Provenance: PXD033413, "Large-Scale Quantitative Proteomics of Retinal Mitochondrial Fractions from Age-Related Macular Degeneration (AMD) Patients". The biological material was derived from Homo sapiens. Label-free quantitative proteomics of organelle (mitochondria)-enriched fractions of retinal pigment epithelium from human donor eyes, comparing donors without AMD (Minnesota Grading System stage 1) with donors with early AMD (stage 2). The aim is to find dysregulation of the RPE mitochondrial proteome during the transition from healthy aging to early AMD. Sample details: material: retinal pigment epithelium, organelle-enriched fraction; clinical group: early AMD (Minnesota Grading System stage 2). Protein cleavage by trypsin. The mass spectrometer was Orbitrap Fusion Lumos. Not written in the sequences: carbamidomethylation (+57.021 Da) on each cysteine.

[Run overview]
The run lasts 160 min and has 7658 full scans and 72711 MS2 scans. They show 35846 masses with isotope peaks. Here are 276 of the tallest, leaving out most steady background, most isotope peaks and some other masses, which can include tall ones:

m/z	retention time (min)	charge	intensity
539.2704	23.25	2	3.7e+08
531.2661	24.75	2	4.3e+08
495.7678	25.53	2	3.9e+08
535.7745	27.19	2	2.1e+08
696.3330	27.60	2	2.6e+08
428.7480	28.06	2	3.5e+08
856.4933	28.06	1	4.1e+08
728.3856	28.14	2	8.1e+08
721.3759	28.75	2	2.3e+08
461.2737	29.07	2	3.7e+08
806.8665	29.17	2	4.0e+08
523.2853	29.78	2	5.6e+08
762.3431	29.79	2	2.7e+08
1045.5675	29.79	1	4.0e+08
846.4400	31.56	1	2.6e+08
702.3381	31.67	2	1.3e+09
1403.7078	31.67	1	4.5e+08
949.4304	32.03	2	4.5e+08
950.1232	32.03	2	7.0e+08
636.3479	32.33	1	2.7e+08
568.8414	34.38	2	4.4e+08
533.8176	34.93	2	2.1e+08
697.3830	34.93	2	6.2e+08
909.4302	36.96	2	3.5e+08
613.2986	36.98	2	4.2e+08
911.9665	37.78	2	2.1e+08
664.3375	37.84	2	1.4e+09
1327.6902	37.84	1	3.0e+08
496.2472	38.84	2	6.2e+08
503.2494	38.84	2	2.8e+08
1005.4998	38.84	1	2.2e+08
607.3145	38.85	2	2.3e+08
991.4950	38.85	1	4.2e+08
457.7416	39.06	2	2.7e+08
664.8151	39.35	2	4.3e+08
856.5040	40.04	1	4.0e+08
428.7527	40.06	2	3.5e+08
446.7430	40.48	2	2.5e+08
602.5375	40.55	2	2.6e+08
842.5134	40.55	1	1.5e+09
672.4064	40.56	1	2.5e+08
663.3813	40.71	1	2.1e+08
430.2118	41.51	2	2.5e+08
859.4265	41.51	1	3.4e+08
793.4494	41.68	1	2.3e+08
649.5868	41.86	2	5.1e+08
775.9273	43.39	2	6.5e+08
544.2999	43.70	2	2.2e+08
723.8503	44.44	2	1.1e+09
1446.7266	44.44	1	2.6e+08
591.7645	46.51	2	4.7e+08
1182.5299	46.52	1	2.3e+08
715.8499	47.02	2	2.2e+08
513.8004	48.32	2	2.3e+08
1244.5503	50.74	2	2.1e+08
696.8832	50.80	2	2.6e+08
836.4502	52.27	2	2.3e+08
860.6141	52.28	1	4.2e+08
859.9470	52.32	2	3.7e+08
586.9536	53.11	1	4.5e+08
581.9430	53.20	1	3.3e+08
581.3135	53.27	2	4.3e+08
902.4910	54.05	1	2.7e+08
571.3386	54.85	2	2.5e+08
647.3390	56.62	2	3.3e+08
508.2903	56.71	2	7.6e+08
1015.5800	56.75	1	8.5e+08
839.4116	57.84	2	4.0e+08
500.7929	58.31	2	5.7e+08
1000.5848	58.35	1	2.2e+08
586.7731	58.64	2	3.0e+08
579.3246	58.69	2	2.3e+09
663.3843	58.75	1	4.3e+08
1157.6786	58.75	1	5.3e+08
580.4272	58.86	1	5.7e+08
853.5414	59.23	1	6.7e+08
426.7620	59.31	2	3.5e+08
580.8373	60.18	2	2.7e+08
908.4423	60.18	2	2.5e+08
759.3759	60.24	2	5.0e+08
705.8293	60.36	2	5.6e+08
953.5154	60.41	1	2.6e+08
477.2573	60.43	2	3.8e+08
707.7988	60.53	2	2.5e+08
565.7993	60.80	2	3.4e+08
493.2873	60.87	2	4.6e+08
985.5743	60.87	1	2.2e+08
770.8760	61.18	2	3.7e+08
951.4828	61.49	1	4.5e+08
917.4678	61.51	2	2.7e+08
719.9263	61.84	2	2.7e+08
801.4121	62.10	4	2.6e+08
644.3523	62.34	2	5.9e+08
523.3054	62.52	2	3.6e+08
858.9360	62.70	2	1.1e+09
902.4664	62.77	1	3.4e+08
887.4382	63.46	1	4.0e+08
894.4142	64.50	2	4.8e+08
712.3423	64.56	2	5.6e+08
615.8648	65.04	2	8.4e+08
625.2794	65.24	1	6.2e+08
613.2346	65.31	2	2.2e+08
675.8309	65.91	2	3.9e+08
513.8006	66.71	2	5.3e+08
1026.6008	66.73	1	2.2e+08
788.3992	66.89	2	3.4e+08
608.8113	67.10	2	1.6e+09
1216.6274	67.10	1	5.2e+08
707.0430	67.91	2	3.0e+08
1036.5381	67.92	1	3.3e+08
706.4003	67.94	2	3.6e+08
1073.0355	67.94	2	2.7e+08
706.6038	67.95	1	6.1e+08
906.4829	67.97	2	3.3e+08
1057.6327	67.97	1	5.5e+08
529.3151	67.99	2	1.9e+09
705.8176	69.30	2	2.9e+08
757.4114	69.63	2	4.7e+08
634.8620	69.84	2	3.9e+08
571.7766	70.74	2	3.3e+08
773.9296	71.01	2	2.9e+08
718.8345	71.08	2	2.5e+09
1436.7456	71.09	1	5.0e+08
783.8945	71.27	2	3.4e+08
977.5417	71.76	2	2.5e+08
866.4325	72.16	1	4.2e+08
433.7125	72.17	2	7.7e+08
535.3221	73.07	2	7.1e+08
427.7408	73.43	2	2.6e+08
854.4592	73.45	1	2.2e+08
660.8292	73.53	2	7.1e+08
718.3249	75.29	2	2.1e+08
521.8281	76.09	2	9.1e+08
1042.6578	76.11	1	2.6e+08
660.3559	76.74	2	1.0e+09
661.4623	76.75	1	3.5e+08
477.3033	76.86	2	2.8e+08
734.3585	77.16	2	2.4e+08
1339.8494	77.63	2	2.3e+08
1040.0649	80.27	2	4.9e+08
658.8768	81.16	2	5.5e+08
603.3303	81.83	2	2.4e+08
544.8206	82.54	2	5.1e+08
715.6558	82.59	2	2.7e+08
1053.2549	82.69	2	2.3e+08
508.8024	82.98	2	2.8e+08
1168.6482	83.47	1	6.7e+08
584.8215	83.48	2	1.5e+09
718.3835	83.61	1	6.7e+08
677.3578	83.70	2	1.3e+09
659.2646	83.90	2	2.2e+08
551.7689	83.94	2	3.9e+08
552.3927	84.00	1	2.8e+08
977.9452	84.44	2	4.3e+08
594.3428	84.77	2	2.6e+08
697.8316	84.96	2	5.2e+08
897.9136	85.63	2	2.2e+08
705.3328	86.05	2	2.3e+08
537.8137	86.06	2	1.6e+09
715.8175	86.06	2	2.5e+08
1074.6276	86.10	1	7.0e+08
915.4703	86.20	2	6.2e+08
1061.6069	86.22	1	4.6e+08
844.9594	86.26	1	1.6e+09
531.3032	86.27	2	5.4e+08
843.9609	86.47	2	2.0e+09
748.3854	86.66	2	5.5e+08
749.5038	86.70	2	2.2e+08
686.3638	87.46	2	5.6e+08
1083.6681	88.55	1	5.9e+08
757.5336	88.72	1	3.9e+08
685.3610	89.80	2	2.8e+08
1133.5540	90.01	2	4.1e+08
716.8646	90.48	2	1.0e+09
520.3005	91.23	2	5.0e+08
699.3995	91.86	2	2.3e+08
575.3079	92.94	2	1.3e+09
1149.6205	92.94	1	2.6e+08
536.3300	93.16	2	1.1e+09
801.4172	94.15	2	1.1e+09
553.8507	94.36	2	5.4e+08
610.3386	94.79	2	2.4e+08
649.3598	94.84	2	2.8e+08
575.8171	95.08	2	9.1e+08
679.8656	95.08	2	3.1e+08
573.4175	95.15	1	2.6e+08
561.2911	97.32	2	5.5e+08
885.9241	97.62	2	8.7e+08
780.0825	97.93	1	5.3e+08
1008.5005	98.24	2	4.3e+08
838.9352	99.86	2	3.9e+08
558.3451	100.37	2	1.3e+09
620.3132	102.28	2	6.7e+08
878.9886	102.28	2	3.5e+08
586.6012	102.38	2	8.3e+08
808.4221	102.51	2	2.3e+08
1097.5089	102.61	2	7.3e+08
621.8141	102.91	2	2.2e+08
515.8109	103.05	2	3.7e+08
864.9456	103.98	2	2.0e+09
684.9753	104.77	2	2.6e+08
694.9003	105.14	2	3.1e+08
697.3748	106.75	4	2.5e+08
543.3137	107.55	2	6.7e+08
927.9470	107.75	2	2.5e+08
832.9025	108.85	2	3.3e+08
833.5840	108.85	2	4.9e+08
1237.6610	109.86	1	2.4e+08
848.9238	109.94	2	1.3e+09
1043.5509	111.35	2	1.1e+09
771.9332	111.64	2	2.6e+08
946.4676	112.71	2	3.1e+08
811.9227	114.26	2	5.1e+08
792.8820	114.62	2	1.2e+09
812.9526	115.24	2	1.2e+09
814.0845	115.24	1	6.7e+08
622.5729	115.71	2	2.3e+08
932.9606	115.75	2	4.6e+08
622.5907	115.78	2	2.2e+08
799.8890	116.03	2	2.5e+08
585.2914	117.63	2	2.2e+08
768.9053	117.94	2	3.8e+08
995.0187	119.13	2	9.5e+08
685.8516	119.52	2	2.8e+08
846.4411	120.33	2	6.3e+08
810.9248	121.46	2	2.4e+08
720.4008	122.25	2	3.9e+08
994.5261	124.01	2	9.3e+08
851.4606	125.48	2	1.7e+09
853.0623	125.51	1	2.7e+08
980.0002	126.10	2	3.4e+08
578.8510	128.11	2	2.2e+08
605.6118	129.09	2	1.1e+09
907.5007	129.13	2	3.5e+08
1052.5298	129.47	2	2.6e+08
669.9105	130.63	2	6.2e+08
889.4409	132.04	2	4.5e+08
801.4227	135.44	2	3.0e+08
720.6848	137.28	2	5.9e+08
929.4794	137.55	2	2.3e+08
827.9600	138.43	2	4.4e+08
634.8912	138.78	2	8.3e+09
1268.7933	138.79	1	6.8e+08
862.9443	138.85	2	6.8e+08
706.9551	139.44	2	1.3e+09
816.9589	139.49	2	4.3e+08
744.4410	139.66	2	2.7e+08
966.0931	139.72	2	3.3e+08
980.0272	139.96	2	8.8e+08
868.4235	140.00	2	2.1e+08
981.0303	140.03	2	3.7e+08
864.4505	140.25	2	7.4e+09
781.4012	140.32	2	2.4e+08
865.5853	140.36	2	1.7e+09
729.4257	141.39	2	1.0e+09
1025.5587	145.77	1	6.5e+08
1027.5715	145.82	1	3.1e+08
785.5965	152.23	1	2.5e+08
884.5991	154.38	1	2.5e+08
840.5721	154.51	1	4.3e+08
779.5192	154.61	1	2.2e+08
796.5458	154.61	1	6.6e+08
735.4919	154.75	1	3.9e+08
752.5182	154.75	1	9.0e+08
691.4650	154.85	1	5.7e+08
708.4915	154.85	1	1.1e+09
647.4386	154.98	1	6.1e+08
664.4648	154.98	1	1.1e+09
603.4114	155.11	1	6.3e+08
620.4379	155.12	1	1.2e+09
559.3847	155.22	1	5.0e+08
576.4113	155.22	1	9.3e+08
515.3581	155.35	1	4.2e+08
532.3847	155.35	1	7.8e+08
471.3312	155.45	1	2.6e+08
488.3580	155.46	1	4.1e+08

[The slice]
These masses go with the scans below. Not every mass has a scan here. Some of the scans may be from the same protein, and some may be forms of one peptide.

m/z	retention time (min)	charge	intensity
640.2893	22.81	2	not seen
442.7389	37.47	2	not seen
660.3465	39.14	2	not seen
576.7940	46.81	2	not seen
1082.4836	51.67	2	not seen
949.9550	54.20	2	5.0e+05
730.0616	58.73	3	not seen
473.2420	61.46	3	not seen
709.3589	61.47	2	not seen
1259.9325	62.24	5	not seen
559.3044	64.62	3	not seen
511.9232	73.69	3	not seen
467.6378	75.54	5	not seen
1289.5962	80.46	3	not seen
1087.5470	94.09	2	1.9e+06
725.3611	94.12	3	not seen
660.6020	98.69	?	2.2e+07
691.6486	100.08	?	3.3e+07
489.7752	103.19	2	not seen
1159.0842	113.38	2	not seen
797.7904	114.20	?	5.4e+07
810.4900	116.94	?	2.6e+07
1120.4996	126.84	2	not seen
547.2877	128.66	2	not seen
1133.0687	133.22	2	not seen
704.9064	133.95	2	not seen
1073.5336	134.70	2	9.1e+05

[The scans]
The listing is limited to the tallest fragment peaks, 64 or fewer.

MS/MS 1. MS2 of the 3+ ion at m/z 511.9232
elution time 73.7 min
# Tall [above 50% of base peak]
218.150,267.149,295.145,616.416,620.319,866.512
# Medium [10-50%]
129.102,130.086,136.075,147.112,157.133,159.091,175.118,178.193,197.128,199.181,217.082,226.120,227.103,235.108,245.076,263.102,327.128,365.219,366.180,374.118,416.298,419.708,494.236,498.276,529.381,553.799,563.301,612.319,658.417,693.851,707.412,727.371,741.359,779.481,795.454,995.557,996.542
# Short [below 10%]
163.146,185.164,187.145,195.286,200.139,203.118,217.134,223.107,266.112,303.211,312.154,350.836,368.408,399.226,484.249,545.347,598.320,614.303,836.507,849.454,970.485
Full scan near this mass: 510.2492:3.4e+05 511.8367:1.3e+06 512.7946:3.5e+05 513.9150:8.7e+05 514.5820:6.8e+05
Putative peptide: FFDEESYSLLRK
Confidence: 99%
From: Translocon-associated protein subunit delta (SSR4, P51571)
Fragment ions:
m/z 129.102: y1-H2O
m/z 130.086: y1-NH3
m/z 136.075: Y immonium
m/z 147.112: y1
m/z 200.139: y3-NH3(2+)
m/z 217.082: ES internal
m/z 235.108: FD-CO internal
m/z 245.076: DE internal
m/z 263.102: FD internal
m/z 267.149: a2
m/z 295.145: b2
m/z 303.211: y2
m/z 374.118: DEE internal
m/z 416.298: y3
m/z 498.276: y8(2+)
m/z 529.381: y4
m/z 553.799: y9-H2O(2+)
m/z 616.416: y5
m/z 620.319: y10(2+)
m/z 693.851: y11(2+)
m/z 779.481: y6
m/z 866.512: y7
m/z 995.557: y8

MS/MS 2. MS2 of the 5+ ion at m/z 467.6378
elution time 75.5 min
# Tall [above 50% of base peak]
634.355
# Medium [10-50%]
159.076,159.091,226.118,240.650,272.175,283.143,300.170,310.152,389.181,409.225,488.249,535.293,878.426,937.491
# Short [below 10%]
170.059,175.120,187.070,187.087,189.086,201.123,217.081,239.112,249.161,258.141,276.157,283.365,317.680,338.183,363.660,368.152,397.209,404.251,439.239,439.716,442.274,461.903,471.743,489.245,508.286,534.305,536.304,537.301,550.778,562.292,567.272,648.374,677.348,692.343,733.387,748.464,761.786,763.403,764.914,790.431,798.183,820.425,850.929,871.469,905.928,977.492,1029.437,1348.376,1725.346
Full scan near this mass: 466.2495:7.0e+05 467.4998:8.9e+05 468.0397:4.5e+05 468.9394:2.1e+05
Putative peptide: ATHVVQSEVDKYVDDIMKEK
Confidence: 99%
From: ELMO domain-containing protein 2 (ELMOD2, Q8IZ81)
Fragment ions:
m/z 258.141: y2-H2O
m/z 276.157: y2
m/z 310.152: b3
m/z 404.251: y3
m/z 409.225: b4
m/z 439.716: y7(2+)
m/z 461.903: y11(3+)
m/z 489.245: y8(2+)
m/z 508.286: b5
m/z 535.293: y4
m/z 648.374: y5
m/z 692.343: y11(2+)
m/z 763.403: y6
m/z 878.426: y7
m/z 977.492: y8

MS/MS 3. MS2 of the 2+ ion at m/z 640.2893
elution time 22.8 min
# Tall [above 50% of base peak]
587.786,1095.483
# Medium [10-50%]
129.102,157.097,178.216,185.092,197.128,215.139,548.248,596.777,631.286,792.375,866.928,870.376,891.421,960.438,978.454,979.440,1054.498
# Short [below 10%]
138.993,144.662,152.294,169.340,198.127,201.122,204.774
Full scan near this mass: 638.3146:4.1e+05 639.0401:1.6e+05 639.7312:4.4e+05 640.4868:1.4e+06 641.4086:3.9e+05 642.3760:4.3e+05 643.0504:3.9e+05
Putative peptide: SPPQMEGPDHGK
Confidence: 90%
From: Nicotinamide/nicotinic acid mononucleotide adenylyltransferase 3 (NMNAT3, Q96T66)
Fragment ions:
m/z 129.102: y1-H2O
m/z 157.097: a2
m/z 185.092: b2
m/z 548.248: y10(2+)
m/z 596.777: y11(2+)
m/z 631.286: precursor-H2O(2+)
m/z 870.376: y8
m/z 1095.483: y10

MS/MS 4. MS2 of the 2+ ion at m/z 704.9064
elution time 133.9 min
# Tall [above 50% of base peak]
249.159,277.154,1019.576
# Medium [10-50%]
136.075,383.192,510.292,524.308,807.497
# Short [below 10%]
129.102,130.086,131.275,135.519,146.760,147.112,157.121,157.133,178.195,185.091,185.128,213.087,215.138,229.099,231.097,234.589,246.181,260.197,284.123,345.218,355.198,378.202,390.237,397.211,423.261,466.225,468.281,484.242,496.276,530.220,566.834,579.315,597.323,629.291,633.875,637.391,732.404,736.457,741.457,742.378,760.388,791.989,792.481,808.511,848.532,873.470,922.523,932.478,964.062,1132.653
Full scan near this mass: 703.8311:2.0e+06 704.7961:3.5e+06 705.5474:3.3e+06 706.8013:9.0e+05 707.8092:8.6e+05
Putative peptide: YLIPDAVITYIK
Confidence: 99%
From: Nicotinamide/nicotinic acid mononucleotide adenylyltransferase 3 (NMNAT3, Q96T66)
Fragment ions:
m/z 129.102: y1-H2O
m/z 130.086: y1-NH3
m/z 136.075: Y immonium
m/z 147.112: y1
m/z 185.091: PD-CO internal
m/z 213.087: PD internal
m/z 215.138: IT internal
m/z 249.159: a2
m/z 260.197: y2
m/z 277.154: b2
m/z 284.123: PDA internal
m/z 378.202: ITY internal
m/z 383.192: PDAV internal
m/z 390.237: b3
m/z 397.211: IPDA internal
m/z 423.261: y3
m/z 496.276: PDAVI internal
m/z 510.292: y9(2+)
m/z 524.308: y4
m/z 566.834: y10(2+)
m/z 597.323: PDAVIT internal
m/z 637.391: y5
m/z 736.457: y6
m/z 807.497: y7
m/z 922.523: y8
m/z 1019.576: y9
m/z 1132.653: y10

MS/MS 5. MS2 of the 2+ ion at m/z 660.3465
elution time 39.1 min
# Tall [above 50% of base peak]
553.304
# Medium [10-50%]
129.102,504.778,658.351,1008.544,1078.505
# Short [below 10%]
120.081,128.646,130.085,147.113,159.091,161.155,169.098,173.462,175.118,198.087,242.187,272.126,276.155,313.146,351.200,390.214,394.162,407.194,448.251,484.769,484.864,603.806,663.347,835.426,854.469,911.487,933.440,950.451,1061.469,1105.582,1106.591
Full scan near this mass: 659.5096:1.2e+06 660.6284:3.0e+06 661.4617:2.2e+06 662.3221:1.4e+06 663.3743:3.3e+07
Putative peptide: IKQDVESLMEK
Confidence: 99%
From: Coiled-coil domain-containing protein 91 (CCDC91, Q7Z6B0)
Fragment ions:
m/z 129.102: y1-H2O
m/z 130.085: y1-NH3
m/z 147.113: y1
m/z 242.187: b2
m/z 276.155: y2
m/z 407.194: y3
m/z 448.251: b8-H2O(2+)
m/z 603.806: y10(2+)
m/z 835.426: y7
m/z 950.451: y8
m/z 1078.505: y9
Probably co-isolated: GSAPPGPVPEGSIR (2+, m/z 660.85): y1 175.118, y6 658.351, b8 663.347, y8 854.469, y10 1008.544

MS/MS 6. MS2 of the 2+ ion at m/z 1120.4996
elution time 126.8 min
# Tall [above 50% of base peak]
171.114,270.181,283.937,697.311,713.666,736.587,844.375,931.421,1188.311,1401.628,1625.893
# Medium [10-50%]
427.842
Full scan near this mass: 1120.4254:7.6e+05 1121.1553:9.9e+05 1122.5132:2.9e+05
Putative peptide: IGVFCDFDGGQLSFYDANSK
Confidence: 90%
From: FSD1-like protein (FSD1L, Q9BXM9)
Fragment ions:
m/z 171.114: b2
m/z 270.181: b3
m/z 697.311: y6
m/z 844.375: y7
m/z 931.421: y8
m/z 1401.628: y13

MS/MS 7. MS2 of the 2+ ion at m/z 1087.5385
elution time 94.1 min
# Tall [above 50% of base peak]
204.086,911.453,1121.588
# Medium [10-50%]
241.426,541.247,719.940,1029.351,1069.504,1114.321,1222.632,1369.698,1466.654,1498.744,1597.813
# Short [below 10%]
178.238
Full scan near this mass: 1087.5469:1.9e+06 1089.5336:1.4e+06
Putative peptide: VTSMSAVEFTPLPTCLQHR
Confidence: 90%
From: Plexin domain-containing protein 1 (PLXDC1, Q8IUK5)
Fragment ions:
m/z 911.453: y7
m/z 1121.588: y9
m/z 1222.632: y10
m/z 1369.698: y11
m/z 1498.744: y12
m/z 1597.813: y13

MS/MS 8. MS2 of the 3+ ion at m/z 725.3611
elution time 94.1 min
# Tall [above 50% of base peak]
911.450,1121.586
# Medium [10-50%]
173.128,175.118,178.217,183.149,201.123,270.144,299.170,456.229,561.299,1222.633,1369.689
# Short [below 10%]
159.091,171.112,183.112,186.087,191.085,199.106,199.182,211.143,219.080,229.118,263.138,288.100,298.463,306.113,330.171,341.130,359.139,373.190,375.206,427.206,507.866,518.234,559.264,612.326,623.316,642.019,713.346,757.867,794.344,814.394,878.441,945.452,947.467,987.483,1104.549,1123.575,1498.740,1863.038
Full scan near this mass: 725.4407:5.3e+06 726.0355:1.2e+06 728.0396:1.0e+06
The same neutral mass as scan 7, at another charge and at about the same time. The peaks in common include scan 7's y7, y9, y10, y11 and y12.
Putative peptide: VTSMSAVEFTPLPTCLQHR
Confidence: 99%
From: Plexin domain-containing protein 1 (PLXDC1, Q8IUK5)
Fragment ions:
m/z 171.112: AV internal
m/z 173.128: a2
m/z 175.118: y1
m/z 183.112: b2-H2O
m/z 183.149: PL-CO internal
m/z 191.085: SM-CO internal
m/z 199.106: TP internal
m/z 201.123: b2
m/z 211.143: PL internal
m/z 219.080: SM internal
m/z 229.118: VE internal
m/z 270.144: b3-H2O
m/z 288.100: SMS-H2O internal
m/z 306.113: SMS internal
m/z 341.130: PTC-H2O internal
m/z 359.139: PTC internal
m/z 456.229: y7(2+)
m/z 561.299: y9(2+)
m/z 713.346: y5
m/z 814.394: y6
m/z 878.441: y15(2+)
m/z 911.450: y7
m/z 987.483: y17(2+)
m/z 1104.549: y9-NH3
m/z 1121.586: y9
m/z 1222.633: y10
m/z 1369.689: y11
m/z 1498.740: y12

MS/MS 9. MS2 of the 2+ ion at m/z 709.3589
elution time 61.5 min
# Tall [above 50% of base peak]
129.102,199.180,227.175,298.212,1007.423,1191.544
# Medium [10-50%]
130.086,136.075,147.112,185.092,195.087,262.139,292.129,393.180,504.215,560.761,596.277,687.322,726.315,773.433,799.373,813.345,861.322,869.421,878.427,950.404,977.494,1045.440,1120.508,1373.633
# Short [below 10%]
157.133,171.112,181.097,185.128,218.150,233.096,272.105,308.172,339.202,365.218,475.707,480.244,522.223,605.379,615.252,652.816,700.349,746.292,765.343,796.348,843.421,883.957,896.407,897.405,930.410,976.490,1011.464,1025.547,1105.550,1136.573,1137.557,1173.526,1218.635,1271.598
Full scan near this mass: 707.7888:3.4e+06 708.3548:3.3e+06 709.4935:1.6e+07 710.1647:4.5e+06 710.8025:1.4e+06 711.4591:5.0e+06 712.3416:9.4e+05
Putative peptide: IIALGHSGFEMDK
Confidence: 99%
From: 5'-nucleotidase (NT5E, P21589)
Fragment ions:
m/z 129.102: y1-H2O
m/z 130.086: y1-NH3
m/z 147.112: y1
m/z 157.133: IA-CO internal
m/z 171.112: LG internal
m/z 185.128: IA internal
m/z 195.087: GH internal
m/z 199.180: a2
m/z 227.175: b2
m/z 262.139: y2
m/z 292.129: SGF internal
m/z 298.212: b3
m/z 308.172: LGH internal
m/z 393.180: y3
m/z 475.707: y8(2+)
m/z 504.215: y9(2+)
m/z 522.223: y4
m/z 560.761: y10(2+)
m/z 596.277: y11(2+)
m/z 605.379: b6
m/z 652.816: y12(2+)
m/z 700.349: precursor-H2O(2+)
m/z 726.315: y6
m/z 813.345: y7
m/z 950.404: y8
m/z 1007.423: y9
m/z 1025.547: b10
m/z 1120.508: y10
m/z 1173.526: y11-H2O
m/z 1191.544: y11
m/z 1271.598: b12

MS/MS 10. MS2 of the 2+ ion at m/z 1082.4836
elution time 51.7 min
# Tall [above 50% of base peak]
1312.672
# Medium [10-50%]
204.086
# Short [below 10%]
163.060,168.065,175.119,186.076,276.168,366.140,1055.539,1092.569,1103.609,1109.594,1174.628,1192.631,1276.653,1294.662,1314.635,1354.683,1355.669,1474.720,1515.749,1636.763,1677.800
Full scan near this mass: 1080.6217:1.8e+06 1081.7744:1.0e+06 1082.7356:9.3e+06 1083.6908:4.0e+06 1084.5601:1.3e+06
Putative peptide: GSLSYLN[Glycan:HexNAc2Hex4]VTR
Confidence: 90%
From: Cathepsin D (CTSD, P07339)
Fragment ions:
m/z 168.065: ox HexNAc-2H2O
m/z 175.119: y1
m/z 186.076: ox HexNAc-H2O
m/z 204.086: ox HexNAc
m/z 276.168: y2
m/z 366.140: ox HexHexNAc
m/z 1109.594: Y0
m/z 1312.672: Y1
m/z 1515.749: Y2
m/z 1677.800: Y3

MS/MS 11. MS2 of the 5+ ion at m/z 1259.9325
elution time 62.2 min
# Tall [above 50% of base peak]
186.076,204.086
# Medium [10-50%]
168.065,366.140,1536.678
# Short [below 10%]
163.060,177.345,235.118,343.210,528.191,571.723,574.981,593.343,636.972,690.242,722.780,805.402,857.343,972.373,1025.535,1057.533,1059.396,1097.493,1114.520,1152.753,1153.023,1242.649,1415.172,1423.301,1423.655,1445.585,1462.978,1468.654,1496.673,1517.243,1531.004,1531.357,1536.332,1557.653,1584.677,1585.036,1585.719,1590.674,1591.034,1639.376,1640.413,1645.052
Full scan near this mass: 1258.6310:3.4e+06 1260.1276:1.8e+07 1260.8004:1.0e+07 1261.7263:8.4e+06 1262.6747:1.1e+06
Putative peptide: unassigned

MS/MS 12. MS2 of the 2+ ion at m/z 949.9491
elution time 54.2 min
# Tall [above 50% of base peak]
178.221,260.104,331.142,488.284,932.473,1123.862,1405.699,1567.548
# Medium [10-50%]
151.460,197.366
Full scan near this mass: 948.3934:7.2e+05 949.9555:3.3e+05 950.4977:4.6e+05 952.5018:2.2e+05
Putative peptide: VCAYPDVIDPSAHETPK
Confidence: 60%
Other possibilities: anything else - 40%
From: WD repeat-containing protein 47 (WDR47, O94967), if the peptide is right
Fragment ions:
m/z 260.104: b2
m/z 331.142: b3
m/z 1405.699: y13

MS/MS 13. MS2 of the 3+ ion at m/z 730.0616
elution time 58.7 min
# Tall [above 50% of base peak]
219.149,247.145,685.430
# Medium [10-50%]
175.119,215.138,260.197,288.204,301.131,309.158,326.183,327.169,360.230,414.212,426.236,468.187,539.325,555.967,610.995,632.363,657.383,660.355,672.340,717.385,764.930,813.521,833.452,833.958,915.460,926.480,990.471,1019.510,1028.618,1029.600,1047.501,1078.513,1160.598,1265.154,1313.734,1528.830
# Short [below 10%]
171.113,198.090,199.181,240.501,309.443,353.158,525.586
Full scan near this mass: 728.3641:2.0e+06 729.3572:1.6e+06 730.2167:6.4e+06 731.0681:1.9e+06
Putative peptide: VFIYHGSAN[Deamidated]GINTKPTQVLK
Confidence: 98%
From: Integrin alpha-6 (ITGA6, P23229)
Fragment ions:
m/z 171.113: GI internal
m/z 219.149: a2
m/z 247.145: b2
m/z 260.197: y2
m/z 301.131: YH internal
m/z 309.158: PTQ-H2O internal
m/z 327.169: PTQ internal
m/z 353.158: HGSA internal
m/z 360.230: b3
m/z 426.236: PTQV internal
m/z 539.325: PTQVL internal
m/z 657.383: y12(2+)
m/z 660.355: b5
m/z 685.430: y6
m/z 717.385: b6
m/z 764.930: y15(2+)
m/z 813.521: y7
m/z 833.452: y16(2+)
m/z 915.460: b17(2+)
m/z 990.471: b9
m/z 1028.618: y9
m/z 1047.501: b10
m/z 1160.598: b11
m/z 1313.734: y12
m/z 1528.830: y15

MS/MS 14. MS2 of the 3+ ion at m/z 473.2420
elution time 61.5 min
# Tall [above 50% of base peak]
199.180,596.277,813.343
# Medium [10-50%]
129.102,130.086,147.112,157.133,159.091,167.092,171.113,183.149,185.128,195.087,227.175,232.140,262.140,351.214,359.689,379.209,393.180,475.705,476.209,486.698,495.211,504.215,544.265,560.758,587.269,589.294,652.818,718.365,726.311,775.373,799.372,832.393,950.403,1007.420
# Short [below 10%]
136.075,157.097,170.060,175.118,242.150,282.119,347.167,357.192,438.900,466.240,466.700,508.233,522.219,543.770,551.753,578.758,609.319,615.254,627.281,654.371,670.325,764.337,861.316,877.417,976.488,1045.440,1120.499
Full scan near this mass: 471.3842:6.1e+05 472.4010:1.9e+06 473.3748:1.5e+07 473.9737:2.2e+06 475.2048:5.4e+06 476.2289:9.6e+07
The same neutral mass as scan 9, at another charge and at about the same time. The peaks in common include scan 9's y8, y8(2+), y9, y9(2+), y10, y10(2+), y11(2+) and y12(2+).
Putative peptide: IIALGHSGFEMDK
Confidence: 99%
From: 5'-nucleotidase (NT5E, P21589)
Fragment ions:
m/z 129.102: y1-H2O
m/z 130.086: y1-NH3
m/z 147.112: y1
m/z 157.133: IA-CO internal
m/z 167.092: GH-CO internal
m/z 171.113: LG internal
m/z 185.128: IA internal
m/z 195.087: GH internal
m/z 199.180: a2
m/z 227.175: b2
m/z 242.150: ALG internal
m/z 262.140: y2
m/z 282.119: GHS internal
m/z 379.209: ALGH internal
m/z 393.180: y3
m/z 466.700: y8-H2O(2+)
m/z 475.705: y8(2+)
m/z 476.209: y8(2+) 13C
m/z 495.211: y9-H2O(2+)
m/z 504.215: y9(2+)
m/z 522.219: y4
m/z 551.753: y10-H2O(2+)
m/z 560.758: y10(2+)
m/z 587.269: y11-H2O(2+)
m/z 596.277: y11(2+)
m/z 652.818: y12(2+)
m/z 726.311: y6
m/z 813.343: y7
m/z 950.403: y8
m/z 1007.420: y9
m/z 1120.499: y10

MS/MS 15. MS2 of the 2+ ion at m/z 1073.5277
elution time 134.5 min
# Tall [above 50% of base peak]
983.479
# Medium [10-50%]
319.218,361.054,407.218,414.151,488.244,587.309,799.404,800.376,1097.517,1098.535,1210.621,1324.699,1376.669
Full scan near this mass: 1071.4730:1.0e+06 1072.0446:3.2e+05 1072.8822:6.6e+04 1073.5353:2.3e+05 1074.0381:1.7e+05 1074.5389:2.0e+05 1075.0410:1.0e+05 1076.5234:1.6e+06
Putative peptide: TGLSDAFMILNPSPDVPESR
Confidence: 90%
From: Plexin domain-containing protein 1 (PLXDC1, Q8IUK5)
Fragment ions:
m/z 488.244: y4
m/z 587.309: y5
m/z 799.404: y7
m/z 983.479: y9
m/z 1097.517: y10
m/z 1210.621: y11

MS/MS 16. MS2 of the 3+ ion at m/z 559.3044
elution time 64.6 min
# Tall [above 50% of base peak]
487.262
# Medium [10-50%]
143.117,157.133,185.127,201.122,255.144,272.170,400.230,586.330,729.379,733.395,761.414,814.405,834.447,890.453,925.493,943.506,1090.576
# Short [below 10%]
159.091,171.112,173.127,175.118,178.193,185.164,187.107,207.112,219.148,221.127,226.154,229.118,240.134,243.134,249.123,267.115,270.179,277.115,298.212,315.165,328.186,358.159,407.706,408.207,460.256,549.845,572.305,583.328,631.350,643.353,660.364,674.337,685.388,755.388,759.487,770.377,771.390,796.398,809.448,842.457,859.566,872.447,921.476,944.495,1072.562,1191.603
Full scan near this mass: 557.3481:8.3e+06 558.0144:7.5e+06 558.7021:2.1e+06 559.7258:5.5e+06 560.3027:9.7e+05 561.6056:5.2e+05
Putative peptide: GIVSKDEITFVSGAPR
Confidence: 99%
From: Integrin alpha-6 (ITGA6, P23229)
Fragment ions:
m/z 143.117: a2
m/z 171.112: b2
m/z 175.118: y1
m/z 187.107: VS internal
m/z 221.127: TF-CO internal
m/z 243.134: EI internal
m/z 249.123: TF internal
m/z 255.144: y2-NH3
m/z 270.179: b3
m/z 272.170: y2
m/z 315.165: VSGA internal
m/z 400.230: y4
m/z 487.262: y5
m/z 586.330: y6
m/z 729.379: b7
m/z 733.395: y7
m/z 834.447: y8
m/z 842.457: b8
m/z 925.493: b9-H2O
m/z 943.506: b9
m/z 1072.562: b10-H2O
m/z 1090.576: b10
m/z 1191.603: y11
Probably co-isolated: DIETSLDAVR (2+, m/z 559.79): b2 229.118, b3 358.159, y6 660.364, y7 761.414, y8 890.453

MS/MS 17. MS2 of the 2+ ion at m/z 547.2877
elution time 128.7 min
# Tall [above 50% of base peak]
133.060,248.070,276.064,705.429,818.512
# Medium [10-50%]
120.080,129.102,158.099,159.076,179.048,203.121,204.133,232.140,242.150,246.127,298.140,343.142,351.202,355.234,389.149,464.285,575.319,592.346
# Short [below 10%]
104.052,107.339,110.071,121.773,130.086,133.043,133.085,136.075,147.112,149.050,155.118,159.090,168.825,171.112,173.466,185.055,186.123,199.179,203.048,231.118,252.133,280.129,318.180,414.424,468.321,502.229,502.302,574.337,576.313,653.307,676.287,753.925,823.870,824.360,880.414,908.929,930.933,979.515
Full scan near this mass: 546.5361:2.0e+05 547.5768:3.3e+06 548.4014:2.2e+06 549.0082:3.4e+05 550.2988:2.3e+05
Putative peptide: N[Deamidated]CILQLFGK
Confidence: 99%
From: Medium-wave-sensitive opsin 2 (OPN1MW2, P0DN77) (or a close relative)
Fragment ions:
m/z 120.080: F immonium
m/z 129.102: y1-H2O
m/z 130.086: y1-NH3
m/z 133.043: C(cam) immonium
m/z 147.112: y1
m/z 186.123: y2-H2O
m/z 204.133: y2
m/z 242.150: LQ internal
m/z 248.070: a2
m/z 276.064: b2
m/z 318.180: LFG internal
m/z 351.202: y3
m/z 355.234: ILQ internal
m/z 389.149: b3
m/z 464.285: y4
m/z 502.229: b4
m/z 502.302: LQLF internal
m/z 575.319: y5-NH3
m/z 592.346: y5
m/z 705.429: y6
m/z 818.512: y7

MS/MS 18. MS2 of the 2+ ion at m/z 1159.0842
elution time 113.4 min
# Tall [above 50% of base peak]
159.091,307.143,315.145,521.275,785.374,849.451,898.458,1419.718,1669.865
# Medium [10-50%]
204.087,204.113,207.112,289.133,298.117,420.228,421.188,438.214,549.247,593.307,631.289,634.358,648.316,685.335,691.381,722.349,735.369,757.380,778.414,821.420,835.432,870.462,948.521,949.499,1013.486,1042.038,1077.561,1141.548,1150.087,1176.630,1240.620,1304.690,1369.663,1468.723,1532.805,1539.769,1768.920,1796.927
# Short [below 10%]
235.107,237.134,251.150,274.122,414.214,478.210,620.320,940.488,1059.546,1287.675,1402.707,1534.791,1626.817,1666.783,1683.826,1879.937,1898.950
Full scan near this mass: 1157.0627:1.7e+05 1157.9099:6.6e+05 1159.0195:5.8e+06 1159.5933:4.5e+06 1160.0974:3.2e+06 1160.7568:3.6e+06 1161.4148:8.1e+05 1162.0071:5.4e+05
Putative peptide: AYWQVHLDQVEVASGLTLCK
Confidence: 99%
From: Cathepsin D (CTSD, P07339)
Fragment ions:
m/z 159.091: W immonium
m/z 207.112: a2
m/z 235.107: b2
m/z 237.134: VH internal
m/z 251.150: HL internal
m/z 274.122: LC internal
m/z 289.133: y2-H2O
m/z 307.143: y2
m/z 315.145: WQ internal
m/z 414.214: WQV internal
m/z 420.228: y3
m/z 421.188: b3
m/z 478.210: YWQ internal
m/z 521.275: y4
m/z 549.247: b4
m/z 620.320: a5
m/z 631.289: b5-NH3
m/z 634.358: y5
m/z 648.316: b5
m/z 685.335: b11(2+)
m/z 691.381: y6
m/z 757.380: a6
m/z 778.414: y7
m/z 785.374: b6
m/z 835.432: y15(2+)
m/z 849.451: y8
m/z 870.462: a7
m/z 898.458: b7
m/z 948.521: y9
m/z 1013.486: b8
m/z 1042.038: y18(2+)
m/z 1059.546: y10-H2O
m/z 1077.561: y10
m/z 1141.548: b9
m/z 1150.087: precursor-H2O(2+)
m/z 1176.630: y11
m/z 1240.620: b10
m/z 1287.675: y12-NH3
m/z 1304.690: y12
m/z 1369.663: b11
m/z 1419.718: y13
m/z 1468.723: b12
m/z 1532.805: y14
m/z 1539.769: b13
m/z 1666.783: b15-NH3
m/z 1669.865: y15
m/z 1683.826: b15
m/z 1768.920: y16
m/z 1879.937: b17-H2O

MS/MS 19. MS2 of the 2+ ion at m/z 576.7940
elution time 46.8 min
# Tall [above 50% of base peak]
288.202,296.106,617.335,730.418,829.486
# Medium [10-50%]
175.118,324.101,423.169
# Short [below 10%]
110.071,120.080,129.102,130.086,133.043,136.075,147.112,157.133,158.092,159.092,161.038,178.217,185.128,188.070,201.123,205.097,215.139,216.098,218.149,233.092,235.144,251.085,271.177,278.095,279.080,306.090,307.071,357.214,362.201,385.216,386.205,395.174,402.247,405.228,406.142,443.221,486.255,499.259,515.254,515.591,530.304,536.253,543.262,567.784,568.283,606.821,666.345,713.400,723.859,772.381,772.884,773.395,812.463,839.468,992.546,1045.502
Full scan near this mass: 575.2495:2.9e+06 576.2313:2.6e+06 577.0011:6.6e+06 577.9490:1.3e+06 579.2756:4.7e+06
Putative peptide: CYVLSQNLR
Confidence: 99%
From: Integrin alpha-6 (ITGA6, P23229)
Fragment ions:
m/z 133.043: a1
m/z 136.075: Y immonium
m/z 158.092: y1-NH3
m/z 175.118: y1
m/z 201.123: LS internal
m/z 216.098: SQ internal
m/z 271.177: y2-NH3
m/z 288.202: y2
m/z 296.106: a2
m/z 306.090: b2-H2O
m/z 324.101: b2
m/z 385.216: y3-NH3
m/z 395.174: a3
m/z 402.247: y3
m/z 423.169: b3
m/z 443.221: LSQN internal
m/z 530.304: y4
m/z 536.253: b4
m/z 567.784: precursor-H2O(2+)
m/z 568.283: precursor-NH3(2+)
m/z 617.335: y5
m/z 713.400: y6-NH3
m/z 730.418: y6
m/z 812.463: y7-NH3
m/z 829.486: y7
m/z 992.546: y8

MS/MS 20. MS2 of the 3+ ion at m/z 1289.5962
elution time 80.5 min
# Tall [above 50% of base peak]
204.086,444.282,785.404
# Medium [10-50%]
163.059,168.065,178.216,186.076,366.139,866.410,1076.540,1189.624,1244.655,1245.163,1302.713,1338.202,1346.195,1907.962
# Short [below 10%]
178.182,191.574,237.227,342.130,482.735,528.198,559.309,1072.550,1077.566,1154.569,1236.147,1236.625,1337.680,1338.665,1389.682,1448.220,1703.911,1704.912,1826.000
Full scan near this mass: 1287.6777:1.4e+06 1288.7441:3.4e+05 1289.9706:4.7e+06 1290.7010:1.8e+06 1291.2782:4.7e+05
Putative peptide: GNVISSHGNPILLN[Glycan:HexNAc2Hex6]SSIPEDPSIK
Confidence: 90%
From: 5'-nucleotidase (NT5E, P21589)
Fragment ions:
m/z 168.065: ox HexNAc-2H2O
m/z 186.076: ox HexNAc-H2O
m/z 204.086: ox HexNAc
m/z 342.130: PED internal
m/z 366.139: ox HexHexNAc
m/z 444.282: y4
m/z 528.198: ox Hex2HexNAc
m/z 559.309: y5
m/z 785.404: y7
m/z 866.410: b9
m/z 1072.550: y10
m/z 1076.540: b11
m/z 1189.624: b12
m/z 1244.655: Y0(2+)
m/z 1245.163: Y0(2+) 13C
m/z 1302.713: b13
m/z 1346.195: Y1(2+)
m/z 1703.911: b17
m/z 1704.912: b17 13C

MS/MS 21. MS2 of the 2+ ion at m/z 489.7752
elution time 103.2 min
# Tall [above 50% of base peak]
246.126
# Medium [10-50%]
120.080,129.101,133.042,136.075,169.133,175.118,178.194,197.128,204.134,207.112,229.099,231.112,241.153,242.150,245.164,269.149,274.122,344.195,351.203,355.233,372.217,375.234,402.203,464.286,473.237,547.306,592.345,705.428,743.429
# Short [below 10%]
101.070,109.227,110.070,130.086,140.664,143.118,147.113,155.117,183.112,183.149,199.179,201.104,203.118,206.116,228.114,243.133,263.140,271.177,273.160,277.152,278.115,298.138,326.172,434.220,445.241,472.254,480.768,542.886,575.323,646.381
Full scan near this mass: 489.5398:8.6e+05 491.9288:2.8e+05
Against scan 17, this peptide measures about 115.02 Da lighter. Recurring here: that scan's y1, y2, y3, y4, y5 and y6. Shifted by that mass: scan 17's b3 to 274.122 (b2 here).
Putative peptide: CILQLFGK
Confidence: 99%
From: Medium-wave-sensitive opsin 2 (OPN1MW2, P0DN77) (or a close relative)
Fragment ions:
m/z 101.070: Q immonium
m/z 120.080: F immonium
m/z 129.101: y1-H2O
m/z 130.086: y1-NH3
m/z 133.042: a1
m/z 147.113: y1
m/z 204.134: y2
m/z 246.126: a2
m/z 274.122: b2
m/z 351.203: y3
m/z 355.233: ILQ internal
m/z 464.286: y4
m/z 480.768: precursor-H2O(2+)
m/z 575.323: y5-NH3
m/z 592.345: y5
m/z 705.428: y6

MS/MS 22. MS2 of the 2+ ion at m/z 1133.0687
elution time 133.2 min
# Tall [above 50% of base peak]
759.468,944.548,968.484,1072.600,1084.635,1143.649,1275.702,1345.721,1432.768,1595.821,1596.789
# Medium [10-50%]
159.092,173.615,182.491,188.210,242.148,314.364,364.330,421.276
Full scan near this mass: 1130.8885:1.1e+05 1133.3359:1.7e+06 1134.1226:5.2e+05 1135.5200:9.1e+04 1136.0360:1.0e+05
Putative peptide: SLEPGWYSAMAQGQAISTLVR
Confidence: 90%
From: D-glucuronyl C5-epimerase (GLCE, O94923)
Fragment ions:
m/z 159.092: W immonium
m/z 759.468: y7
m/z 944.548: y9
m/z 968.484: y18(2+)
m/z 1072.600: y10
m/z 1143.649: y11
m/z 1345.721: y13
m/z 1432.768: y14
m/z 1595.821: y15

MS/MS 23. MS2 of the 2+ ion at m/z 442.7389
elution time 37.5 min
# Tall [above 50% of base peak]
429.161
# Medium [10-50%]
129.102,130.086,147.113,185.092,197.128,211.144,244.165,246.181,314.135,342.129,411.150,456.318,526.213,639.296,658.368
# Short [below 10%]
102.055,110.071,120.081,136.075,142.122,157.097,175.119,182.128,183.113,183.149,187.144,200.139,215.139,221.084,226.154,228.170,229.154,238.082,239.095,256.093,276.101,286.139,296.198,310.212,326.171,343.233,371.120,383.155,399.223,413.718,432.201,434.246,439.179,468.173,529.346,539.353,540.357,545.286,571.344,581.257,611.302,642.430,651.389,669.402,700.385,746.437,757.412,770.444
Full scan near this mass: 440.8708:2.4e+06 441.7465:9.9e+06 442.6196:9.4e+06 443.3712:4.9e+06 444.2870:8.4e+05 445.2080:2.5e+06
Putative peptide: TPDIDVPK
Confidence: 95%
From: WD repeat-containing protein 44 (WDR44, Q5JSH3)
Fragment ions:
m/z 129.102: y1-H2O
m/z 130.086: y1-NH3
m/z 147.113: y1
m/z 226.154: y2-H2O
m/z 244.165: y2
m/z 286.139: a3
m/z 314.135: b3
m/z 343.233: y3
m/z 571.344: y5

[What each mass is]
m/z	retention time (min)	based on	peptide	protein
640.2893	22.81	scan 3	SPPQMEGPDHGK	NMNAT3
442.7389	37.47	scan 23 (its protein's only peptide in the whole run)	TPDIDVPK	WDR44 (rests on one peptide)
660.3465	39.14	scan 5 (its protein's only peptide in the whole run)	IKQDVESLMEK	CCDC91 (rests on one peptide)
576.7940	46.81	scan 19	CYVLSQNLR	ITGA6
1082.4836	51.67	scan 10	GSLSYLN[Glycan:HexNAc2Hex4]VTR	CTSD
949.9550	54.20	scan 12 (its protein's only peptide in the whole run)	VCAYPDVIDPSAHETPK (uncertain)	WDR47, if the peptide is right (rests on one peptide)
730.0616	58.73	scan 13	VFIYHGSAN[Deamidated]GINTKPTQVLK	ITGA6
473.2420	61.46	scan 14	IIALGHSGFEMDK	NT5E
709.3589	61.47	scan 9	IIALGHSGFEMDK	NT5E
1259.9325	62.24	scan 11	unknown	-
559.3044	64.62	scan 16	GIVSKDEITFVSGAPR	ITGA6
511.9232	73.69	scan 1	FFDEESYSLLRK	SSR4
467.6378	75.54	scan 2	ATHVVQSEVDKYVDDIMKEK	ELMOD2
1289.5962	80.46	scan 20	GNVISSHGNPILLN[Glycan:HexNAc2Hex6]SSIPEDPSIK	NT5E
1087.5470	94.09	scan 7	VTSMSAVEFTPLPTCLQHR	PLXDC1
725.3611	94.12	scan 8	VTSMSAVEFTPLPTCLQHR	PLXDC1
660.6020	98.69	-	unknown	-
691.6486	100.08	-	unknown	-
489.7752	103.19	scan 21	CILQLFGK	OPN1MW2 (or a close relative)
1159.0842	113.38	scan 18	AYWQVHLDQVEVASGLTLCK	CTSD
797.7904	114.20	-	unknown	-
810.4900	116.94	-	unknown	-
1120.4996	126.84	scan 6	IGVFCDFDGGQLSFYDANSK	FSD1L
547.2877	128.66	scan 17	N[Deamidated]CILQLFGK	OPN1MW2 (or a close relative)
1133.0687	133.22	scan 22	SLEPGWYSAMAQGQAISTLVR	GLCE
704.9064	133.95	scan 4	YLIPDAVITYIK	NMNAT3
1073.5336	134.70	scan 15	TGLSDAFMILNPSPDVPESR	PLXDC1

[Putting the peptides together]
- Scans 3 and 4: 2 peptides of Nicotinamide/nicotinic acid mononucleotide adenylyltransferase 3 (NMNAT3, Q96T66). These scans cover residues 107-118 and 217-228 of its 252 residues.
- Scans 7, 8 and 15: 2 peptides of Plexin domain-containing protein 1 (PLXDC1, Q8IUK5). These scans cover residues 254-273 and 290-308 of its 500 residues.
- Scans 9, 14 and 20: 2 peptides of 5'-nucleotidase (NT5E, P21589). These scans cover residues 215-227 and 298-321 of its 574 residues.
- Scans 10 and 18: 2 peptides of Cathepsin D (CTSD, P07339). These scans cover residues 257-266 and 268-287 of its 412 residues.
- Scans 13, 16 and 19: 3 peptides of Integrin alpha-6 (ITGA6, P23229). These scans cover residues 154-162, 306-321 and 446-465 of its 1130 residues.
- Scans 17 and 21: 2 peptides of Medium-wave-sensitive opsin 2 (OPN1MW2, P0DN77). These scans cover residues 331-339 of its 364 residues. Each could also come from a close relative.